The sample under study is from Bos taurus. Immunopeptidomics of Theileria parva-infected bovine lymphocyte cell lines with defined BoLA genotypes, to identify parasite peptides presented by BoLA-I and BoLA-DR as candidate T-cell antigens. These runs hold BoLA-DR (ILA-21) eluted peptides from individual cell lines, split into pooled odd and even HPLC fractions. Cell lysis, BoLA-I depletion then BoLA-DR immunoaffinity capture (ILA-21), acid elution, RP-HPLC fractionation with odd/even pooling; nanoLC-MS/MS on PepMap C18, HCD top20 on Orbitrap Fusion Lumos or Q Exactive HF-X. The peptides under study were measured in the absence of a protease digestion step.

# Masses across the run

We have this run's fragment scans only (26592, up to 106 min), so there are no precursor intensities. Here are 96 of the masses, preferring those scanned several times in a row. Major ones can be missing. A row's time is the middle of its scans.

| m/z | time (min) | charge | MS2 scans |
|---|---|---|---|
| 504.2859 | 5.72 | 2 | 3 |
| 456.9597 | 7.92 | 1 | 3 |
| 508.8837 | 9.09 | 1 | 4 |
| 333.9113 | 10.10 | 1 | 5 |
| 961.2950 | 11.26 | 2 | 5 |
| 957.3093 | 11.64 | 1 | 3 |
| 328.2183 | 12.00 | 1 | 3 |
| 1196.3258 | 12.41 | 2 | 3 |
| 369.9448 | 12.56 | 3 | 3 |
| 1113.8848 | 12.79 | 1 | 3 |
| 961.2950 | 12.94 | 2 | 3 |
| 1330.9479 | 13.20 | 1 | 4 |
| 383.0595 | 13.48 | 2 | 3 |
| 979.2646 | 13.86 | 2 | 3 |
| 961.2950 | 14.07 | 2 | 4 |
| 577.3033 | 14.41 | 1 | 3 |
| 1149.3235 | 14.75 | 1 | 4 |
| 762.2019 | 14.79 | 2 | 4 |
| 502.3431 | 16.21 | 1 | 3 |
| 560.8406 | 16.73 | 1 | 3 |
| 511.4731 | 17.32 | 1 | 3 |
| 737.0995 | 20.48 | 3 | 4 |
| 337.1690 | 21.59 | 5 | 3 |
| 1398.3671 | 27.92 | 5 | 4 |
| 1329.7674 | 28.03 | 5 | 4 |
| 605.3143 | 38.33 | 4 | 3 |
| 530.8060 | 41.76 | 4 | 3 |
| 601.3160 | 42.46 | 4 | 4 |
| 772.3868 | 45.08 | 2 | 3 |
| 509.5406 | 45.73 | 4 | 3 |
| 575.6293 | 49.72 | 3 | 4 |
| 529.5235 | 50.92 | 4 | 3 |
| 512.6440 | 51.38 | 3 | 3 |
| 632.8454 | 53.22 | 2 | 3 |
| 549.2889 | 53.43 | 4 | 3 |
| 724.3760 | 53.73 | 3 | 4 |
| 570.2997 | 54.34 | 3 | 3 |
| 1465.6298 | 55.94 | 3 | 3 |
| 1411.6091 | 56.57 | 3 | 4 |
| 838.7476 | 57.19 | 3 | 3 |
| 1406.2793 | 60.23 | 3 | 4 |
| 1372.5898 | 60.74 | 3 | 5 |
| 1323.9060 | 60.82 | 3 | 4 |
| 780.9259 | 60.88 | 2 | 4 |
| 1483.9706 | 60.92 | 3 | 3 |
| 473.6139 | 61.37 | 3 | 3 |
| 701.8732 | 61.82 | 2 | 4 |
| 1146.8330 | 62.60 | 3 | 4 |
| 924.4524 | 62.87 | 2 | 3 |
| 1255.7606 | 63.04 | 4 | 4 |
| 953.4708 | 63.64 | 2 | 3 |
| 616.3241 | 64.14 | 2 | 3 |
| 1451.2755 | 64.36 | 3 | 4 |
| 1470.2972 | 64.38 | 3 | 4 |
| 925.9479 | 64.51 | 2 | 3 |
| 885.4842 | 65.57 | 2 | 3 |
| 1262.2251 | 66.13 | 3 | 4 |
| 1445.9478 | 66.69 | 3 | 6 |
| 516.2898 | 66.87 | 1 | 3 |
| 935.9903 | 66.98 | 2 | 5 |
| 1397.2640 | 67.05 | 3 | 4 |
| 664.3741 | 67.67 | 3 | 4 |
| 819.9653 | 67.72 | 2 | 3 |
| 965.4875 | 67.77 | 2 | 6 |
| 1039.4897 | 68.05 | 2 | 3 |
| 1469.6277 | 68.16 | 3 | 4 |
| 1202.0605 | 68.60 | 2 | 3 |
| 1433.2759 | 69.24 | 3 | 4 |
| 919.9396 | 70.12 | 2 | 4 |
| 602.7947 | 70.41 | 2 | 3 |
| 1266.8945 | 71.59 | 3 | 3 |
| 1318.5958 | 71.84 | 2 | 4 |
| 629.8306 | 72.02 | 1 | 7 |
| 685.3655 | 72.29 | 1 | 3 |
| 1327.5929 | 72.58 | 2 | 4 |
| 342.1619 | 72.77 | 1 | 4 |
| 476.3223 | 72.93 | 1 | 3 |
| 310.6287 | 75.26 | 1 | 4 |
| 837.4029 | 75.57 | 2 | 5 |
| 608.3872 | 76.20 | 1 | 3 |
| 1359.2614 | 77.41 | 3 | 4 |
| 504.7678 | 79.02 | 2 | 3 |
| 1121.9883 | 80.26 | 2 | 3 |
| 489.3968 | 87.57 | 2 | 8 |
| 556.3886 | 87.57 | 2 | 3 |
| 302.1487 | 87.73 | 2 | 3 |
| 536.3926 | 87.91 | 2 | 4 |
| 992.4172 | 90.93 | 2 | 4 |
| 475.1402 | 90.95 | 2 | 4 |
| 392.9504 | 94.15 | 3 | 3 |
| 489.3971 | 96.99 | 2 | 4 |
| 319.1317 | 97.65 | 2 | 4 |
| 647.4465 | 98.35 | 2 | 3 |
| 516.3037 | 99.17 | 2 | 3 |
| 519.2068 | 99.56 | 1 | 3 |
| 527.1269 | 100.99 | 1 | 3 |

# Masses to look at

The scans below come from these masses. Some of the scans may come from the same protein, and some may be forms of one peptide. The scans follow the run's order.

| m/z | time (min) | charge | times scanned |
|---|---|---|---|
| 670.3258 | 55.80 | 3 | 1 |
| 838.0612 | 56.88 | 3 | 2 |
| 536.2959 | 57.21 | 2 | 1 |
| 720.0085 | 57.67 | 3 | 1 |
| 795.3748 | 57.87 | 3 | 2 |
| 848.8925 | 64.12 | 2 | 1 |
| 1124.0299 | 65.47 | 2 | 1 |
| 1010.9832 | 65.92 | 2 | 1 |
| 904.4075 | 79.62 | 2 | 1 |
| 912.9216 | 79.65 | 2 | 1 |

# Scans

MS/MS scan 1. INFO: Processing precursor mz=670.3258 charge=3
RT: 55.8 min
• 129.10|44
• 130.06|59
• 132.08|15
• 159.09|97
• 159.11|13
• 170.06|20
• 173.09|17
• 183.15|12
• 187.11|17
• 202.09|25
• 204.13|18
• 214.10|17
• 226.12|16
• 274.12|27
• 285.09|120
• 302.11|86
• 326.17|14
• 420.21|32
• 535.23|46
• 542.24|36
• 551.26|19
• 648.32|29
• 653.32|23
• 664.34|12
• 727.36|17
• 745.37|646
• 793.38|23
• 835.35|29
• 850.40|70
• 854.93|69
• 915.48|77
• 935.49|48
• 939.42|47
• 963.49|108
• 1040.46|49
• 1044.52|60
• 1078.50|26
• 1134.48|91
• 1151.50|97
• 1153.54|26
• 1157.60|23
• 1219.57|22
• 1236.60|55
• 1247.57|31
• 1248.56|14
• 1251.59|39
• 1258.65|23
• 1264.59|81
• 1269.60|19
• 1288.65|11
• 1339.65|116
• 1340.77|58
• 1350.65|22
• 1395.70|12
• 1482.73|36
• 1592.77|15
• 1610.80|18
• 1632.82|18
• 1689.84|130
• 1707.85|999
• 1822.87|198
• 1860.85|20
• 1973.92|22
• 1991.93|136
Fragment ions: 1707.85 = y16 | 745.37 = y7 | 1822.87 = y17 | 1689.84 = y16-H2O | 159.09 = imm(W) | 1151.50 = b10 | 1134.48 = b10-NH3 | 302.11 = b2 | 1264.59 = b11 | 915.48 = y9 | 1044.52 = y10 | 1236.60 = a11 | 535.23 = y5 | 542.24 = internal PLDTD | 1482.73 = y14 | 420.21 = y4 | 1247.57 = b11-NH3 | 648.32 = y6 | 274.12 = a2 | 1157.60 = y11 | 1258.65 = y12 | 551.26 = internal PQSHT | 204.13 = y2 | 1610.80 = y15 | 727.36 = y7-H2O | 187.11 = y2-NH3 | 226.12 = internal PQ | 1592.77 = y15-H2O | 326.17 = internal PLD | 1395.70 = y13 | 664.34 = internal PQSHTL
Putative IDs: {"WDPQSHTLEGLPLDTDKG": "99%"}
From: Dystroglycan 1 (DAG1, O18738)

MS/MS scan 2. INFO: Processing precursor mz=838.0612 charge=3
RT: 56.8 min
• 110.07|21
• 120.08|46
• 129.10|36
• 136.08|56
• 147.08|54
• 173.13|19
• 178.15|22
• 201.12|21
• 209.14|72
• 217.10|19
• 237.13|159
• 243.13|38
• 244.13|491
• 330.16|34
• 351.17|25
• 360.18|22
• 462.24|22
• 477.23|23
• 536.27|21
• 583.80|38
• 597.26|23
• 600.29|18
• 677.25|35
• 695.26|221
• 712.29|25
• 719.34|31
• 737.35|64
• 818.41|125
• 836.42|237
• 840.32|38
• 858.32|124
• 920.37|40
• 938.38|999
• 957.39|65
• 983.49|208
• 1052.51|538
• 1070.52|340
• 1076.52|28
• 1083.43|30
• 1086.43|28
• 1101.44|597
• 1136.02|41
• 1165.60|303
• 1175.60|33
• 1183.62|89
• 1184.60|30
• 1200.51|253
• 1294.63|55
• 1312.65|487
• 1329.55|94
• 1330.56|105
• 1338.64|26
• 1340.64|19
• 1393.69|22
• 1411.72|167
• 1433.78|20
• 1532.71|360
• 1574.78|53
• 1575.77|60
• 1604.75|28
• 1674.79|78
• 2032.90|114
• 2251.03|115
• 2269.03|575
Fragment ions: 938.38 = y8 | 1101.44 = y9 | 2269.03 = b20 | 1052.51 = b10-H2O | 244.13 = y2 | 1312.65 = b12 | 1070.52 = b10 | 1165.60 = b11-H2O | 1200.51 = y10 | 836.42 = b8 | 695.26 = y6-NH3 | 983.49 = b9 | 1411.72 = b13 | 237.13 = b2 | 818.41 = b8-H2O | 2251.03 = b20-H2O | 2032.90 = y18-H2O | 1329.55 = y11 | 1183.62 = b11 | 209.14 = a2 | 737.35 = b7 | 1575.77 = b14 iso1 | 136.08 = imm(Y) | 1294.63 = b12-H2O | 147.08 = y1 | 1574.78 = b14 | 120.08 = imm(F) | 920.37 = y8-H2O | 243.13 = internal IE | 330.16 = internal SIE | 719.34 = b7-H2O | 1083.43 = y9-H2O | 712.29 = y6 | 597.26 = y5 | 477.23 = internal FSIE | 360.18 = b7-H2O 2+ | 1393.69 = b13-H2O | 462.24 = b4 | 110.07 = imm(H) | 201.12 = internal SI | 173.13 = internal SI-CO | 600.29 = internal PQTSSV
Putative IDs: {"HVPQTSSVFSIEVYPEDHSEPQ": "99%"}
From: Dystroglycan 1 (DAG1, O18738)

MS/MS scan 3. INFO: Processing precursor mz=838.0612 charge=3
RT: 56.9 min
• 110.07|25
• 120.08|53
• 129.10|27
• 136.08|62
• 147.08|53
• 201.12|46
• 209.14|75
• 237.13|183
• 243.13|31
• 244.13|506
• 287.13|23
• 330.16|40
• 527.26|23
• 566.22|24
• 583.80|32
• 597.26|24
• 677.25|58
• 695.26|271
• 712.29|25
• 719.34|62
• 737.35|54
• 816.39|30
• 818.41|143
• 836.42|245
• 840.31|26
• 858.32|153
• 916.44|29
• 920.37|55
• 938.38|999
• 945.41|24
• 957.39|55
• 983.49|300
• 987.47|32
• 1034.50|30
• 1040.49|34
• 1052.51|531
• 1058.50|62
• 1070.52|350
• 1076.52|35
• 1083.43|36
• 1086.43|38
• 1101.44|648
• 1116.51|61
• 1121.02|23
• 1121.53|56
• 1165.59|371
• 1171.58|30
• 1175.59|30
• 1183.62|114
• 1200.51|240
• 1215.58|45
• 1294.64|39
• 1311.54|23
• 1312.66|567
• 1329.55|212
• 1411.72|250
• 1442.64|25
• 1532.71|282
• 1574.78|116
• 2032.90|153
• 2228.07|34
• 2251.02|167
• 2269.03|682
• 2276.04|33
The same precursor as scan 2 and at about the same time. The peaks in common include scan 2's y1, y2, y5, y6, y8, y9, y10 and y11.
Fragment ions: 938.38 = y8 | 2269.03 = b20 | 1101.44 = y9 | 1312.66 = b12 | 1052.51 = b10-H2O | 244.13 = y2 | 1165.59 = b11-H2O | 1070.52 = b10 | 983.49 = b9 | 695.26 = y6-NH3 | 1411.72 = b13 | 836.42 = b8 | 1200.51 = y10 | 1329.55 = y11 | 237.13 = b2 | 2251.02 = b20-H2O | 2032.90 = y18-H2O | 818.41 = b8-H2O | 1574.78 = b14 | 209.14 = a2 | 719.34 = b7-H2O | 136.08 = imm(Y) | 920.37 = y8-H2O | 737.35 = b7 | 147.08 = y1 | 120.08 = imm(F) | 201.12 = internal SI | 330.16 = internal SIE | 1294.64 = b12-H2O | 1083.43 = y9-H2O | 2276.04 = y20 | 243.13 = internal IE | 712.29 = y6 | 110.07 = imm(H) | 1442.64 = y12 | 597.26 = y5 | 566.22 = internal PEDHS | 1311.54 = y11-H2O
Putative IDs: {"HVPQTSSVFSIEVYPEDHSEPQ": "99%"}
From: Dystroglycan 1 (DAG1, O18738)
Likely co-fragmented peptide: EDKEINSEIIQVEATDKDLGPNG (3+, m/z 838.75): 287.13 = y3 | 916.44 = y9 | 945.41 = b8 | 987.47 = y10 | 1058.50 = b9 | 1116.51 = y11 | 1171.58 = b10 | 1215.58 = y12 | 2228.07 = b20

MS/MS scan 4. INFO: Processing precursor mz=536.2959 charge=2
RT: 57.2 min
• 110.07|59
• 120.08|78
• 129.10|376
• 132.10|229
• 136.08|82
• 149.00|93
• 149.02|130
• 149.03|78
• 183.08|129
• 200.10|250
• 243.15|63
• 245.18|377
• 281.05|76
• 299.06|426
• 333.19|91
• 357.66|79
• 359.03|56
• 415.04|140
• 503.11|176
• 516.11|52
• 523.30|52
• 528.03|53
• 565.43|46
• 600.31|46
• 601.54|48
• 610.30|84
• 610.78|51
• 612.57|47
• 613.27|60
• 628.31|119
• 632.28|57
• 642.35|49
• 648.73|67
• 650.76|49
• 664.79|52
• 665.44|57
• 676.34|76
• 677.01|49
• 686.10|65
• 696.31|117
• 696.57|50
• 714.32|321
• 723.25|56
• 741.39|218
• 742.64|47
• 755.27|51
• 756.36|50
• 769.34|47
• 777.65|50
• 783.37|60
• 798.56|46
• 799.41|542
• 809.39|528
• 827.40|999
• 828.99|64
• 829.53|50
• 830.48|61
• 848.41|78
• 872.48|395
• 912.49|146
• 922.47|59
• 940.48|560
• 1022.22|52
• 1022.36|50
Fragment ions: 827.40 = b7 | 940.48 = b8 | 799.41 = a7 | 809.39 = b7-H2O | 872.48 = y7 | 245.18 = y2 | 714.32 = b6 | 200.10 = b2 | 132.10 = y1 | 912.49 = a8 | 183.08 = b2-NH3 | 696.31 = b6-H2O | 357.66 = b6 2+ | 120.08 = imm(F) | 613.27 = b5 | 922.47 = b8-H2O | 110.07 = imm(H)
Putative IDs: {"AQFEHTILL": "90%"}
From: Methionine aminopeptidase 2 (METAP2, Q3ZC89)

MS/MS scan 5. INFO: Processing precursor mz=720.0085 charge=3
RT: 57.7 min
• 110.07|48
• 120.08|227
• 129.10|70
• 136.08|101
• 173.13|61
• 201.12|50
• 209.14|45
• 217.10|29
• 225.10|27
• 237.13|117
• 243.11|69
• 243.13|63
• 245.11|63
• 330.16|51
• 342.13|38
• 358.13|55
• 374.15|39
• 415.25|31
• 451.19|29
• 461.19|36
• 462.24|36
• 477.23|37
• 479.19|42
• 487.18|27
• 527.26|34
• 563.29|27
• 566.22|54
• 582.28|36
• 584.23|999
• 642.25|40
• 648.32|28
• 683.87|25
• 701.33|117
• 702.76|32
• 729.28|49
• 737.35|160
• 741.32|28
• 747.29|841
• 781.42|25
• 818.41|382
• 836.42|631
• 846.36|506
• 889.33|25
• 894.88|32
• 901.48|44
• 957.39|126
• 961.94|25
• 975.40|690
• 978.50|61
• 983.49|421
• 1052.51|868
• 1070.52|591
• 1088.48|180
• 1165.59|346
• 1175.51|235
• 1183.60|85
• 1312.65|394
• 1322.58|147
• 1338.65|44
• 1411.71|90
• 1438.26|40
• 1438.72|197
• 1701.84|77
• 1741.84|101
Against scan 2, this peptide measures about 354.16 Da lighter. Recurring here: that scan's b4, b7, b8, b9, b10, b11, b12 and b13. Shifted by that mass: scan 2's y5 to 243.11 (y2 here), y6 to 358.13 (y3 here), y8 to 584.23 (y5 here), y9 to 747.29 (y6 here), y10 to 846.36 (y7 here).
Fragment ions: 584.23 = y5 | 1052.51 = b10-H2O | 747.29 = y6 | 975.40 = y8 | 836.42 = b8 | 1070.52 = b10 | 846.36 = y7 | 983.49 = b9 | 1312.65 = b12 | 818.41 = b8-H2O | 1165.59 = b11-H2O | 1175.51 = y10 | 120.08 = imm(F) | 1088.48 = y9 | 737.35 = b7 | 1322.58 = y11 | 957.39 = y8-H2O | 237.13 = b2 | 136.08 = imm(Y) | 1411.71 = b13 | 1183.60 = b11 | 243.11 = y2 | 243.13 = internal IE | 173.13 = internal SI-CO | 358.13 = y3 | 566.22 = y5-H2O | 330.16 = internal SIE | 201.12 = internal SI | 729.28 = y6-H2O | 110.07 = imm(H) | 209.14 = a2 | 479.19 = internal PEDH | 374.15 = y6 2+ | 342.13 = internal PED | 477.23 = internal FSIE | 462.24 = b4 | 487.18 = y4 | 225.10 = y2-H2O | 563.29 = b5
Putative IDs: {"HVPQTSSVFSIEVYPEDHS": "99%"}
From: Dystroglycan 1 (DAG1, O18738)

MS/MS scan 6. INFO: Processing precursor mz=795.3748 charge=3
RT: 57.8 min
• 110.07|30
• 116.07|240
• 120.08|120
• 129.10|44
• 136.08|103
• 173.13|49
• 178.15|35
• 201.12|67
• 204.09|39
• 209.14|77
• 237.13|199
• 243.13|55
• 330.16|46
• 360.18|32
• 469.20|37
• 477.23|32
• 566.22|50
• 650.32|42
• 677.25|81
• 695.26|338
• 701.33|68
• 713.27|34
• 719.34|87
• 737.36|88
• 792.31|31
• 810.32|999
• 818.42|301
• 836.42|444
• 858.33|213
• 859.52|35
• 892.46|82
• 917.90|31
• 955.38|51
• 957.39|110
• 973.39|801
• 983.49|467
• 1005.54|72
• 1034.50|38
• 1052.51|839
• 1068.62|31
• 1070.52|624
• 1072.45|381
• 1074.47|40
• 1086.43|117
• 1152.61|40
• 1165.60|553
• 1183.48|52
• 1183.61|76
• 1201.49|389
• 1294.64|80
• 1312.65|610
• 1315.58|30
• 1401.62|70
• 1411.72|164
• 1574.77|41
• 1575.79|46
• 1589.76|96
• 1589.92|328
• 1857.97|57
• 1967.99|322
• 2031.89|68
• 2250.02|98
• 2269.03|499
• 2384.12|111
Relative to scan 2, the neutral mass is about 128.06 Da lighter. Shared peaks include scan 2's b8, b9, b10, b11, b12, b13, b14 and b20. Shifted by that mass: that scan's y2 to 116.07 (y1 here), y5 to 469.20 (y4 here), y8 to 810.32 (y7 here), y9 to 973.39 (y8 here), y10 to 1072.45 (y9 here).
Fragment ions: 810.32 = y7 | 1052.51 = b10-H2O | 973.39 = y8 | 1070.52 = b10 | 1312.65 = b12 | 1165.60 = b11-H2O | 2269.03 = b20 | 983.49 = b9 | 836.42 = b8 | 1201.49 = y10 | 1072.45 = y9 | 695.26 = y6-H2O | 818.42 = b8-H2O | 116.07 = y1 | 237.13 = b2 | 1411.72 = b13 | 120.08 = imm(F) | 136.08 = imm(Y) | 737.36 = b7 | 719.34 = b7-H2O | 1294.64 = b12-H2O | 209.14 = a2 | 1183.61 = b11 | 1401.62 = y12 | 201.12 = internal SI | 243.13 = internal IE | 1183.48 = y10-H2O | 955.38 = y8-H2O | 566.22 = y5-H2O | 173.13 = internal SI-CO | 330.16 = internal SIE | 1575.79 = b14 iso1 | 650.32 = b6 | 1574.77 = b14 | 469.20 = y4 | 713.27 = y6 | 360.18 = b7-H2O 2+ | 477.23 = internal FSIE | 792.31 = y7-H2O | 110.07 = imm(H)
Putative IDs: {"HVPQTSSVFSIEVYPEDHSEP": "99%"}
From: Dystroglycan 1 (DAG1, O18738)

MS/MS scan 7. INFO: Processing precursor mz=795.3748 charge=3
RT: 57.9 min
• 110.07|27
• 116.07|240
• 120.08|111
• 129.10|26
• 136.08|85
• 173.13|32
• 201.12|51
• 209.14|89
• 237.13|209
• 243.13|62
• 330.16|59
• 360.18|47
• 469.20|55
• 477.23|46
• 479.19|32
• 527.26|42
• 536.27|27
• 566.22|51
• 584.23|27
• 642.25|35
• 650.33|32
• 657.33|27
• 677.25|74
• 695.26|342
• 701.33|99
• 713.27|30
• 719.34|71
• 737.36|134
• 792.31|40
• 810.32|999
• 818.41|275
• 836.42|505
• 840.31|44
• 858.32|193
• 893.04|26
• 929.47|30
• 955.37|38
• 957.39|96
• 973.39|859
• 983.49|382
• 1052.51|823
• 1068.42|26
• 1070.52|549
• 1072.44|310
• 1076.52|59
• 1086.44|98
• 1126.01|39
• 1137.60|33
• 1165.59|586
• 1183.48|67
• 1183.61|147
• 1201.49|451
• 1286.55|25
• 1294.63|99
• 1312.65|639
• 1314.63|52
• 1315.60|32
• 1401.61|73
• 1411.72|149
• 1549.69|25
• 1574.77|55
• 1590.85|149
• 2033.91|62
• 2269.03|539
Same precursor as scan 6 and at about the same time. Shared peaks include scan 6's b20, y1, y4, y6, y7, y8, y10 and y12.
Fragment ions: 810.32 = y7 | 973.39 = y8 | 1052.51 = b10-H2O | 1312.65 = b12 | 1165.59 = b11-H2O | 1070.52 = b10 | 2269.03 = b20 | 836.42 = b8 | 1201.49 = y10 | 983.49 = b9 | 695.26 = y6-H2O | 818.41 = b8-H2O | 116.07 = y1 | 237.13 = b2 | 1411.72 = b13 | 1183.61 = b11 | 737.36 = b7 | 120.08 = imm(F) | 1294.63 = b12-H2O | 209.14 = a2 | 136.08 = imm(Y) | 1401.61 = y12 | 719.34 = b7-H2O | 1183.48 = y10-H2O | 2033.91 = y18-NH3 | 243.13 = internal IE | 330.16 = internal SIE | 1574.77 = b14 | 469.20 = y4 | 201.12 = internal SI | 566.22 = y5-H2O | 360.18 = b7-H2O 2+ | 477.23 = internal FSIE | 792.31 = y7-H2O | 1126.01 = b20-H2O 2+ | 955.37 = y8-H2O | 650.33 = b6 | 479.19 = internal PEDH | 173.13 = internal SI-CO | 713.27 = y6 | 584.23 = y5 | 110.07 = imm(H)
Putative IDs: {"HVPQTSSVFSIEVYPEDHSEP": "99%"}
From: Dystroglycan 1 (DAG1, O18738)

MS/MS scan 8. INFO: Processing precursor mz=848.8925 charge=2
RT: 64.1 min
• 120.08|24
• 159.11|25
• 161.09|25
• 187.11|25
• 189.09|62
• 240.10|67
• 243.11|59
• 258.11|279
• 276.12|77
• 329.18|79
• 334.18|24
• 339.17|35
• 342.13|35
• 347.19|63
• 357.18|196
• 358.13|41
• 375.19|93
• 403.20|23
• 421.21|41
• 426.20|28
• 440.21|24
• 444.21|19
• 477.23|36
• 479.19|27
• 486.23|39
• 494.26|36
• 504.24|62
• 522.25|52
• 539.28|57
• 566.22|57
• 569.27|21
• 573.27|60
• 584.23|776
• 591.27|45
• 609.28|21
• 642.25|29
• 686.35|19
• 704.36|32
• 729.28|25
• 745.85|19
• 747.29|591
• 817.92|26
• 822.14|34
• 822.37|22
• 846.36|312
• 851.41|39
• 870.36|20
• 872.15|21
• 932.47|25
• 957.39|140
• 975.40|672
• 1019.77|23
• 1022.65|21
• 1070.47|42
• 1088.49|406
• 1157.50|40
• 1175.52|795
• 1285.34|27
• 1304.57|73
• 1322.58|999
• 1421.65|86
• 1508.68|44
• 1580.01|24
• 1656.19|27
Compared with scan 5, the neutral mass is about 461.23 Da lighter. The peaks in common include scan 5's y3, y5, y6, y7, y8, y9, y10 and y11. Moved by the same mass: scan 5's b7 to 276.12 (b3 here), b8 to 375.19 (b4 here), b9 to 522.25 (b5 here), b10 to 609.28 (b6 here), b12 to 851.41 (b8 here).
Fragment ions: 1322.58 = y11 | 1175.52 = y10 | 584.23 = y5 | 975.40 = y8 | 747.29 = y6 | 1088.49 = y9 | 846.36 = y7 | 258.11 = b3-H2O | 357.18 = b4-H2O | 957.39 = y8-H2O | 375.19 = b4 | 1421.65 = y12 | 276.12 = b3 | 1304.57 = y11-H2O | 347.19 = a4 | 504.24 = b5-H2O | 189.09 = b2 | 243.11 = y2 | 566.22 = y5-H2O | 522.25 = b5 | 591.27 = b6-H2O | 1508.68 = y13 | 1070.47 = y9-H2O | 358.13 = y3 | 421.21 = internal SSVF | 1157.50 = y10-H2O | 851.41 = b8 | 477.23 = internal FSIE | 494.26 = a5 | 342.13 = internal PED | 704.36 = b7-H2O | 479.19 = internal PEDH | 932.47 = b9-H2O | 159.11 = internal SV-CO | 187.11 = internal SV | 161.09 = a2 | 729.28 = y6-H2O | 120.08 = imm(F) | 334.18 = internal SVF | 609.28 = b6
Putative IDs: {"TSSVFSIEVYPEDHS": "99%"}
From: Dystroglycan 1 (DAG1, O18738)

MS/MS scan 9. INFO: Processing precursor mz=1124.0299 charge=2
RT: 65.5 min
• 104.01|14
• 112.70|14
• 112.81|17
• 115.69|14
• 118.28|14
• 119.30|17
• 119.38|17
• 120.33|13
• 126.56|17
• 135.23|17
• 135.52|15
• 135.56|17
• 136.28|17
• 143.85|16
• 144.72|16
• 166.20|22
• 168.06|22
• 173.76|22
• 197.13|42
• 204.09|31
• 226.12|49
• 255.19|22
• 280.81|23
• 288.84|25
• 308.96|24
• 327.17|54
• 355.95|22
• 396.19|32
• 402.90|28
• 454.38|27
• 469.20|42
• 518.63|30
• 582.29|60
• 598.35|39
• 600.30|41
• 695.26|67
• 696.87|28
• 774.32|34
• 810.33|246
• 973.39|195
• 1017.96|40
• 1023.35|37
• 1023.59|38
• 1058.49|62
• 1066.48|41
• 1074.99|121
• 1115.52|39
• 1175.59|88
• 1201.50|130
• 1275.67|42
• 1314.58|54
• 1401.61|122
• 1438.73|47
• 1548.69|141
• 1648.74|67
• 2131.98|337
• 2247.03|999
Compared with scan 6, this peptide measures about 137.06 Da lighter. The peaks in common include scan 6's y4, y7, y8, y10 and y12. Moved by the same mass: that scan's b7 to 600.30 (b6 here), b12 to 1175.59 (b11 here), b20 to 2131.98 (b19 here).
Fragment ions: 2247.03 = precursor | 2131.98 = b19 | 810.33 = y7 | 973.39 = y8 | 1548.69 = y13 | 1201.50 = y10 | 1401.61 = y12 | 1175.59 = b11 | 695.26 = y6-H2O | 582.29 = b6-H2O | 1314.58 = y11 | 327.17 = internal PQT | 226.12 = internal PQ | 469.20 = y4 | 197.13 = b2 | 1066.48 = b19 2+ | 600.30 = b6 | 1115.52 = precursor-NH3 2+
Putative IDs: {"VPQTSSVFSIEVYPEDHSEP": "99%"}
From: Dystroglycan 1 (DAG1, O18738)

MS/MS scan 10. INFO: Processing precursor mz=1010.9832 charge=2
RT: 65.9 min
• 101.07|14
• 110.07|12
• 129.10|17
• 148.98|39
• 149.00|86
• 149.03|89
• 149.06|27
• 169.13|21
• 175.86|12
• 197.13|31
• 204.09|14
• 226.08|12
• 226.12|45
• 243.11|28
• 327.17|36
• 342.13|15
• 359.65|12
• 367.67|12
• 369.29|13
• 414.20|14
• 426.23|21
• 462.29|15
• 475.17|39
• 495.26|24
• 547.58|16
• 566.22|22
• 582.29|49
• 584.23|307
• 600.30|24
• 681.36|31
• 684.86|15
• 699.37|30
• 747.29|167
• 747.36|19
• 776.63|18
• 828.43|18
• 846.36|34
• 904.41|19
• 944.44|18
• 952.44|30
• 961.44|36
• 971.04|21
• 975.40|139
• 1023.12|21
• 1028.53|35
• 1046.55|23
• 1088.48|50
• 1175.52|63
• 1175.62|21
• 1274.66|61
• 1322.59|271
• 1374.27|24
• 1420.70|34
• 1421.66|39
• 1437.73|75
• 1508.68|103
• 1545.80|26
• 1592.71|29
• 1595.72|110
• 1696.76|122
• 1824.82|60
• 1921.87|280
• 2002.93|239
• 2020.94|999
Relative to scan 5, the neutral mass is about 137.05 Da lighter. The peaks in common include scan 5's y2, y5, y6, y7, y8, y9, y10 and y11. Shifted by that mass: that scan's b5 to 426.23 (b4 here), b7 to 600.30 (b6 here), b8 to 699.37 (b7 here), b11 to 1046.55 (b10 here), b13 to 1274.66 (b12 here).
Fragment ions: 2020.94 = precursor | 584.23 = y5 | 1921.87 = y17 | 1322.59 = y11 | 747.29 = y6 | 975.40 = y8 | 1696.76 = y15 | 1595.72 = y14 | 1508.68 = y13 | 1437.73 = b13 | 1175.52 = y10 | 1274.66 = b12 | 1824.82 = y16 | 1088.48 = y9 | 582.29 = b6-H2O | 226.12 = internal PQ | 1421.66 = y12 | 327.17 = internal PQT | 961.44 = y17 2+ | 1028.53 = b10-H2O | 846.36 = y7 | 1420.70 = b13-NH3 | 681.36 = b7-H2O | 197.13 = b2 | 952.44 = y17-H2O 2+ | 699.37 = b7 | 243.11 = y2 | 495.26 = b5-H2O | 600.30 = b6 | 1046.55 = b10 | 566.22 = y5-H2O | 426.23 = b4 | 169.13 = a2 | 828.43 = b8-H2O | 342.13 = internal PED | 101.07 = imm(Q) | 414.20 = internal PQTS | 110.07 = imm(H)
Putative IDs: {"VPQTSSVFSIEVYPEDHS": "99%"}
From: Dystroglycan 1 (DAG1, O18738)

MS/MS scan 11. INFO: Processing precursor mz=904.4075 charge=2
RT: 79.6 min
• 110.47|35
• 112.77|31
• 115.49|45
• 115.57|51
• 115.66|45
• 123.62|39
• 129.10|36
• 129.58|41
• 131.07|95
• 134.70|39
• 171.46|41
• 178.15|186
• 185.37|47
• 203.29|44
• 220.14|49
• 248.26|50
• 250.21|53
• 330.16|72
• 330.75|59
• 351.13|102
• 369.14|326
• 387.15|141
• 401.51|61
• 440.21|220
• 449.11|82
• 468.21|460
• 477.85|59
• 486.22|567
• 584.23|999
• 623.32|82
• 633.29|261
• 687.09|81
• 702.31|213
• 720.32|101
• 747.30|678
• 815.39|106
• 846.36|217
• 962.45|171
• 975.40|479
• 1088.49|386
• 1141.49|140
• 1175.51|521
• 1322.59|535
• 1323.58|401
Against scan 8, this peptide measures about 111.03 Da heavier. Shared peaks include scan 8's y5, y6, y7, y8, y9, y10 and y11. Moved by the same mass: scan 8's b3 to 387.15 (b4 here), b4 to 486.22 (b5 here), b5 to 633.29 (b6 here), b6 to 720.32 (b7 here), b8 to 962.45 (b9 here).
Fragment ions: 584.23 = y5 | 747.30 = y6 | 486.22 = b5 | 1322.59 = y11 | 1175.51 = y10 | 975.40 = y8 | 468.21 = b5-H2O | 1088.49 = y9 | 369.14 = b4-H2O | 633.29 = b6 | 846.36 = y7 | 702.31 = b7-H2O | 962.45 = b9 | 387.15 = b4 | 815.39 = b8-H2O | 720.32 = b7 | 330.16 = internal SIE
Putative IDs: {"[-17.0265]-QTSSVFSIEVYPEDHS": "99%"}
From: Dystroglycan 1 (DAG1, O18738)

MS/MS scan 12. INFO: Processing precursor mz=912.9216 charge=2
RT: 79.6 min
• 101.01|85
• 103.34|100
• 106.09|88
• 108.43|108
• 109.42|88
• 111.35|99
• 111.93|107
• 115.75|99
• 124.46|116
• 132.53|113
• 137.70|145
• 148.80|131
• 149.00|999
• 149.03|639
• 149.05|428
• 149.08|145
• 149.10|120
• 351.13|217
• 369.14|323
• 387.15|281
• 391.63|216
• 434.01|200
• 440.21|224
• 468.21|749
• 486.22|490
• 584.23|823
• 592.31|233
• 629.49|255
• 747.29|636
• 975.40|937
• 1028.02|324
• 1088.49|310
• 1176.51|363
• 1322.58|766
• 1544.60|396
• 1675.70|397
Compared with scan 11, this peptide measures about 17.03 Da heavier. Shared peaks include that scan's y5, y6, y8, y9 and y11.
Fragment ions: 975.40 = y8 | 584.23 = y5 | 1322.58 = y11 | 747.29 = y6 | 486.22 = b5-NH3 | 1088.49 = y9 | 387.15 = b4-NH3
Putative IDs: {"QTSSVFSIEVYPEDHS": "90%"}
From: Dystroglycan 1 (DAG1, O18738)

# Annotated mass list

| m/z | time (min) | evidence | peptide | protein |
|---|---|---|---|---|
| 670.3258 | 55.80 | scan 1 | WDPQSHTLEGLPLDTDKG | DAG1 |
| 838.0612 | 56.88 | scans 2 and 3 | HVPQTSSVFSIEVYPEDHSEPQ | DAG1 |
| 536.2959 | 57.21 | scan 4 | AQFEHTILL | METAP2 |
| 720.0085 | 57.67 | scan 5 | HVPQTSSVFSIEVYPEDHS | DAG1 |
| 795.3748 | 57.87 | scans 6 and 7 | HVPQTSSVFSIEVYPEDHSEP | DAG1 |
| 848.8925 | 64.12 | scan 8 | TSSVFSIEVYPEDHS | DAG1 |
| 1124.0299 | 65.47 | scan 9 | VPQTSSVFSIEVYPEDHSEP | DAG1 |
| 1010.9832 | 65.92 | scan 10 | VPQTSSVFSIEVYPEDHS | DAG1 |
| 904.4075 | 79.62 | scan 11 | [-17.0265]-QTSSVFSIEVYPEDHS | DAG1 |
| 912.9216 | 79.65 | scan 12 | QTSSVFSIEVYPEDHS | DAG1 |

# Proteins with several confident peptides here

- Scans 1, 2, 3, 5, 6, 7, 8, 9, 10, 11 and 12: 8 peptides of Dystroglycan 1 (DAG1, O18738). These scans cover residues 110-127 and 144-165 of its 895 residues.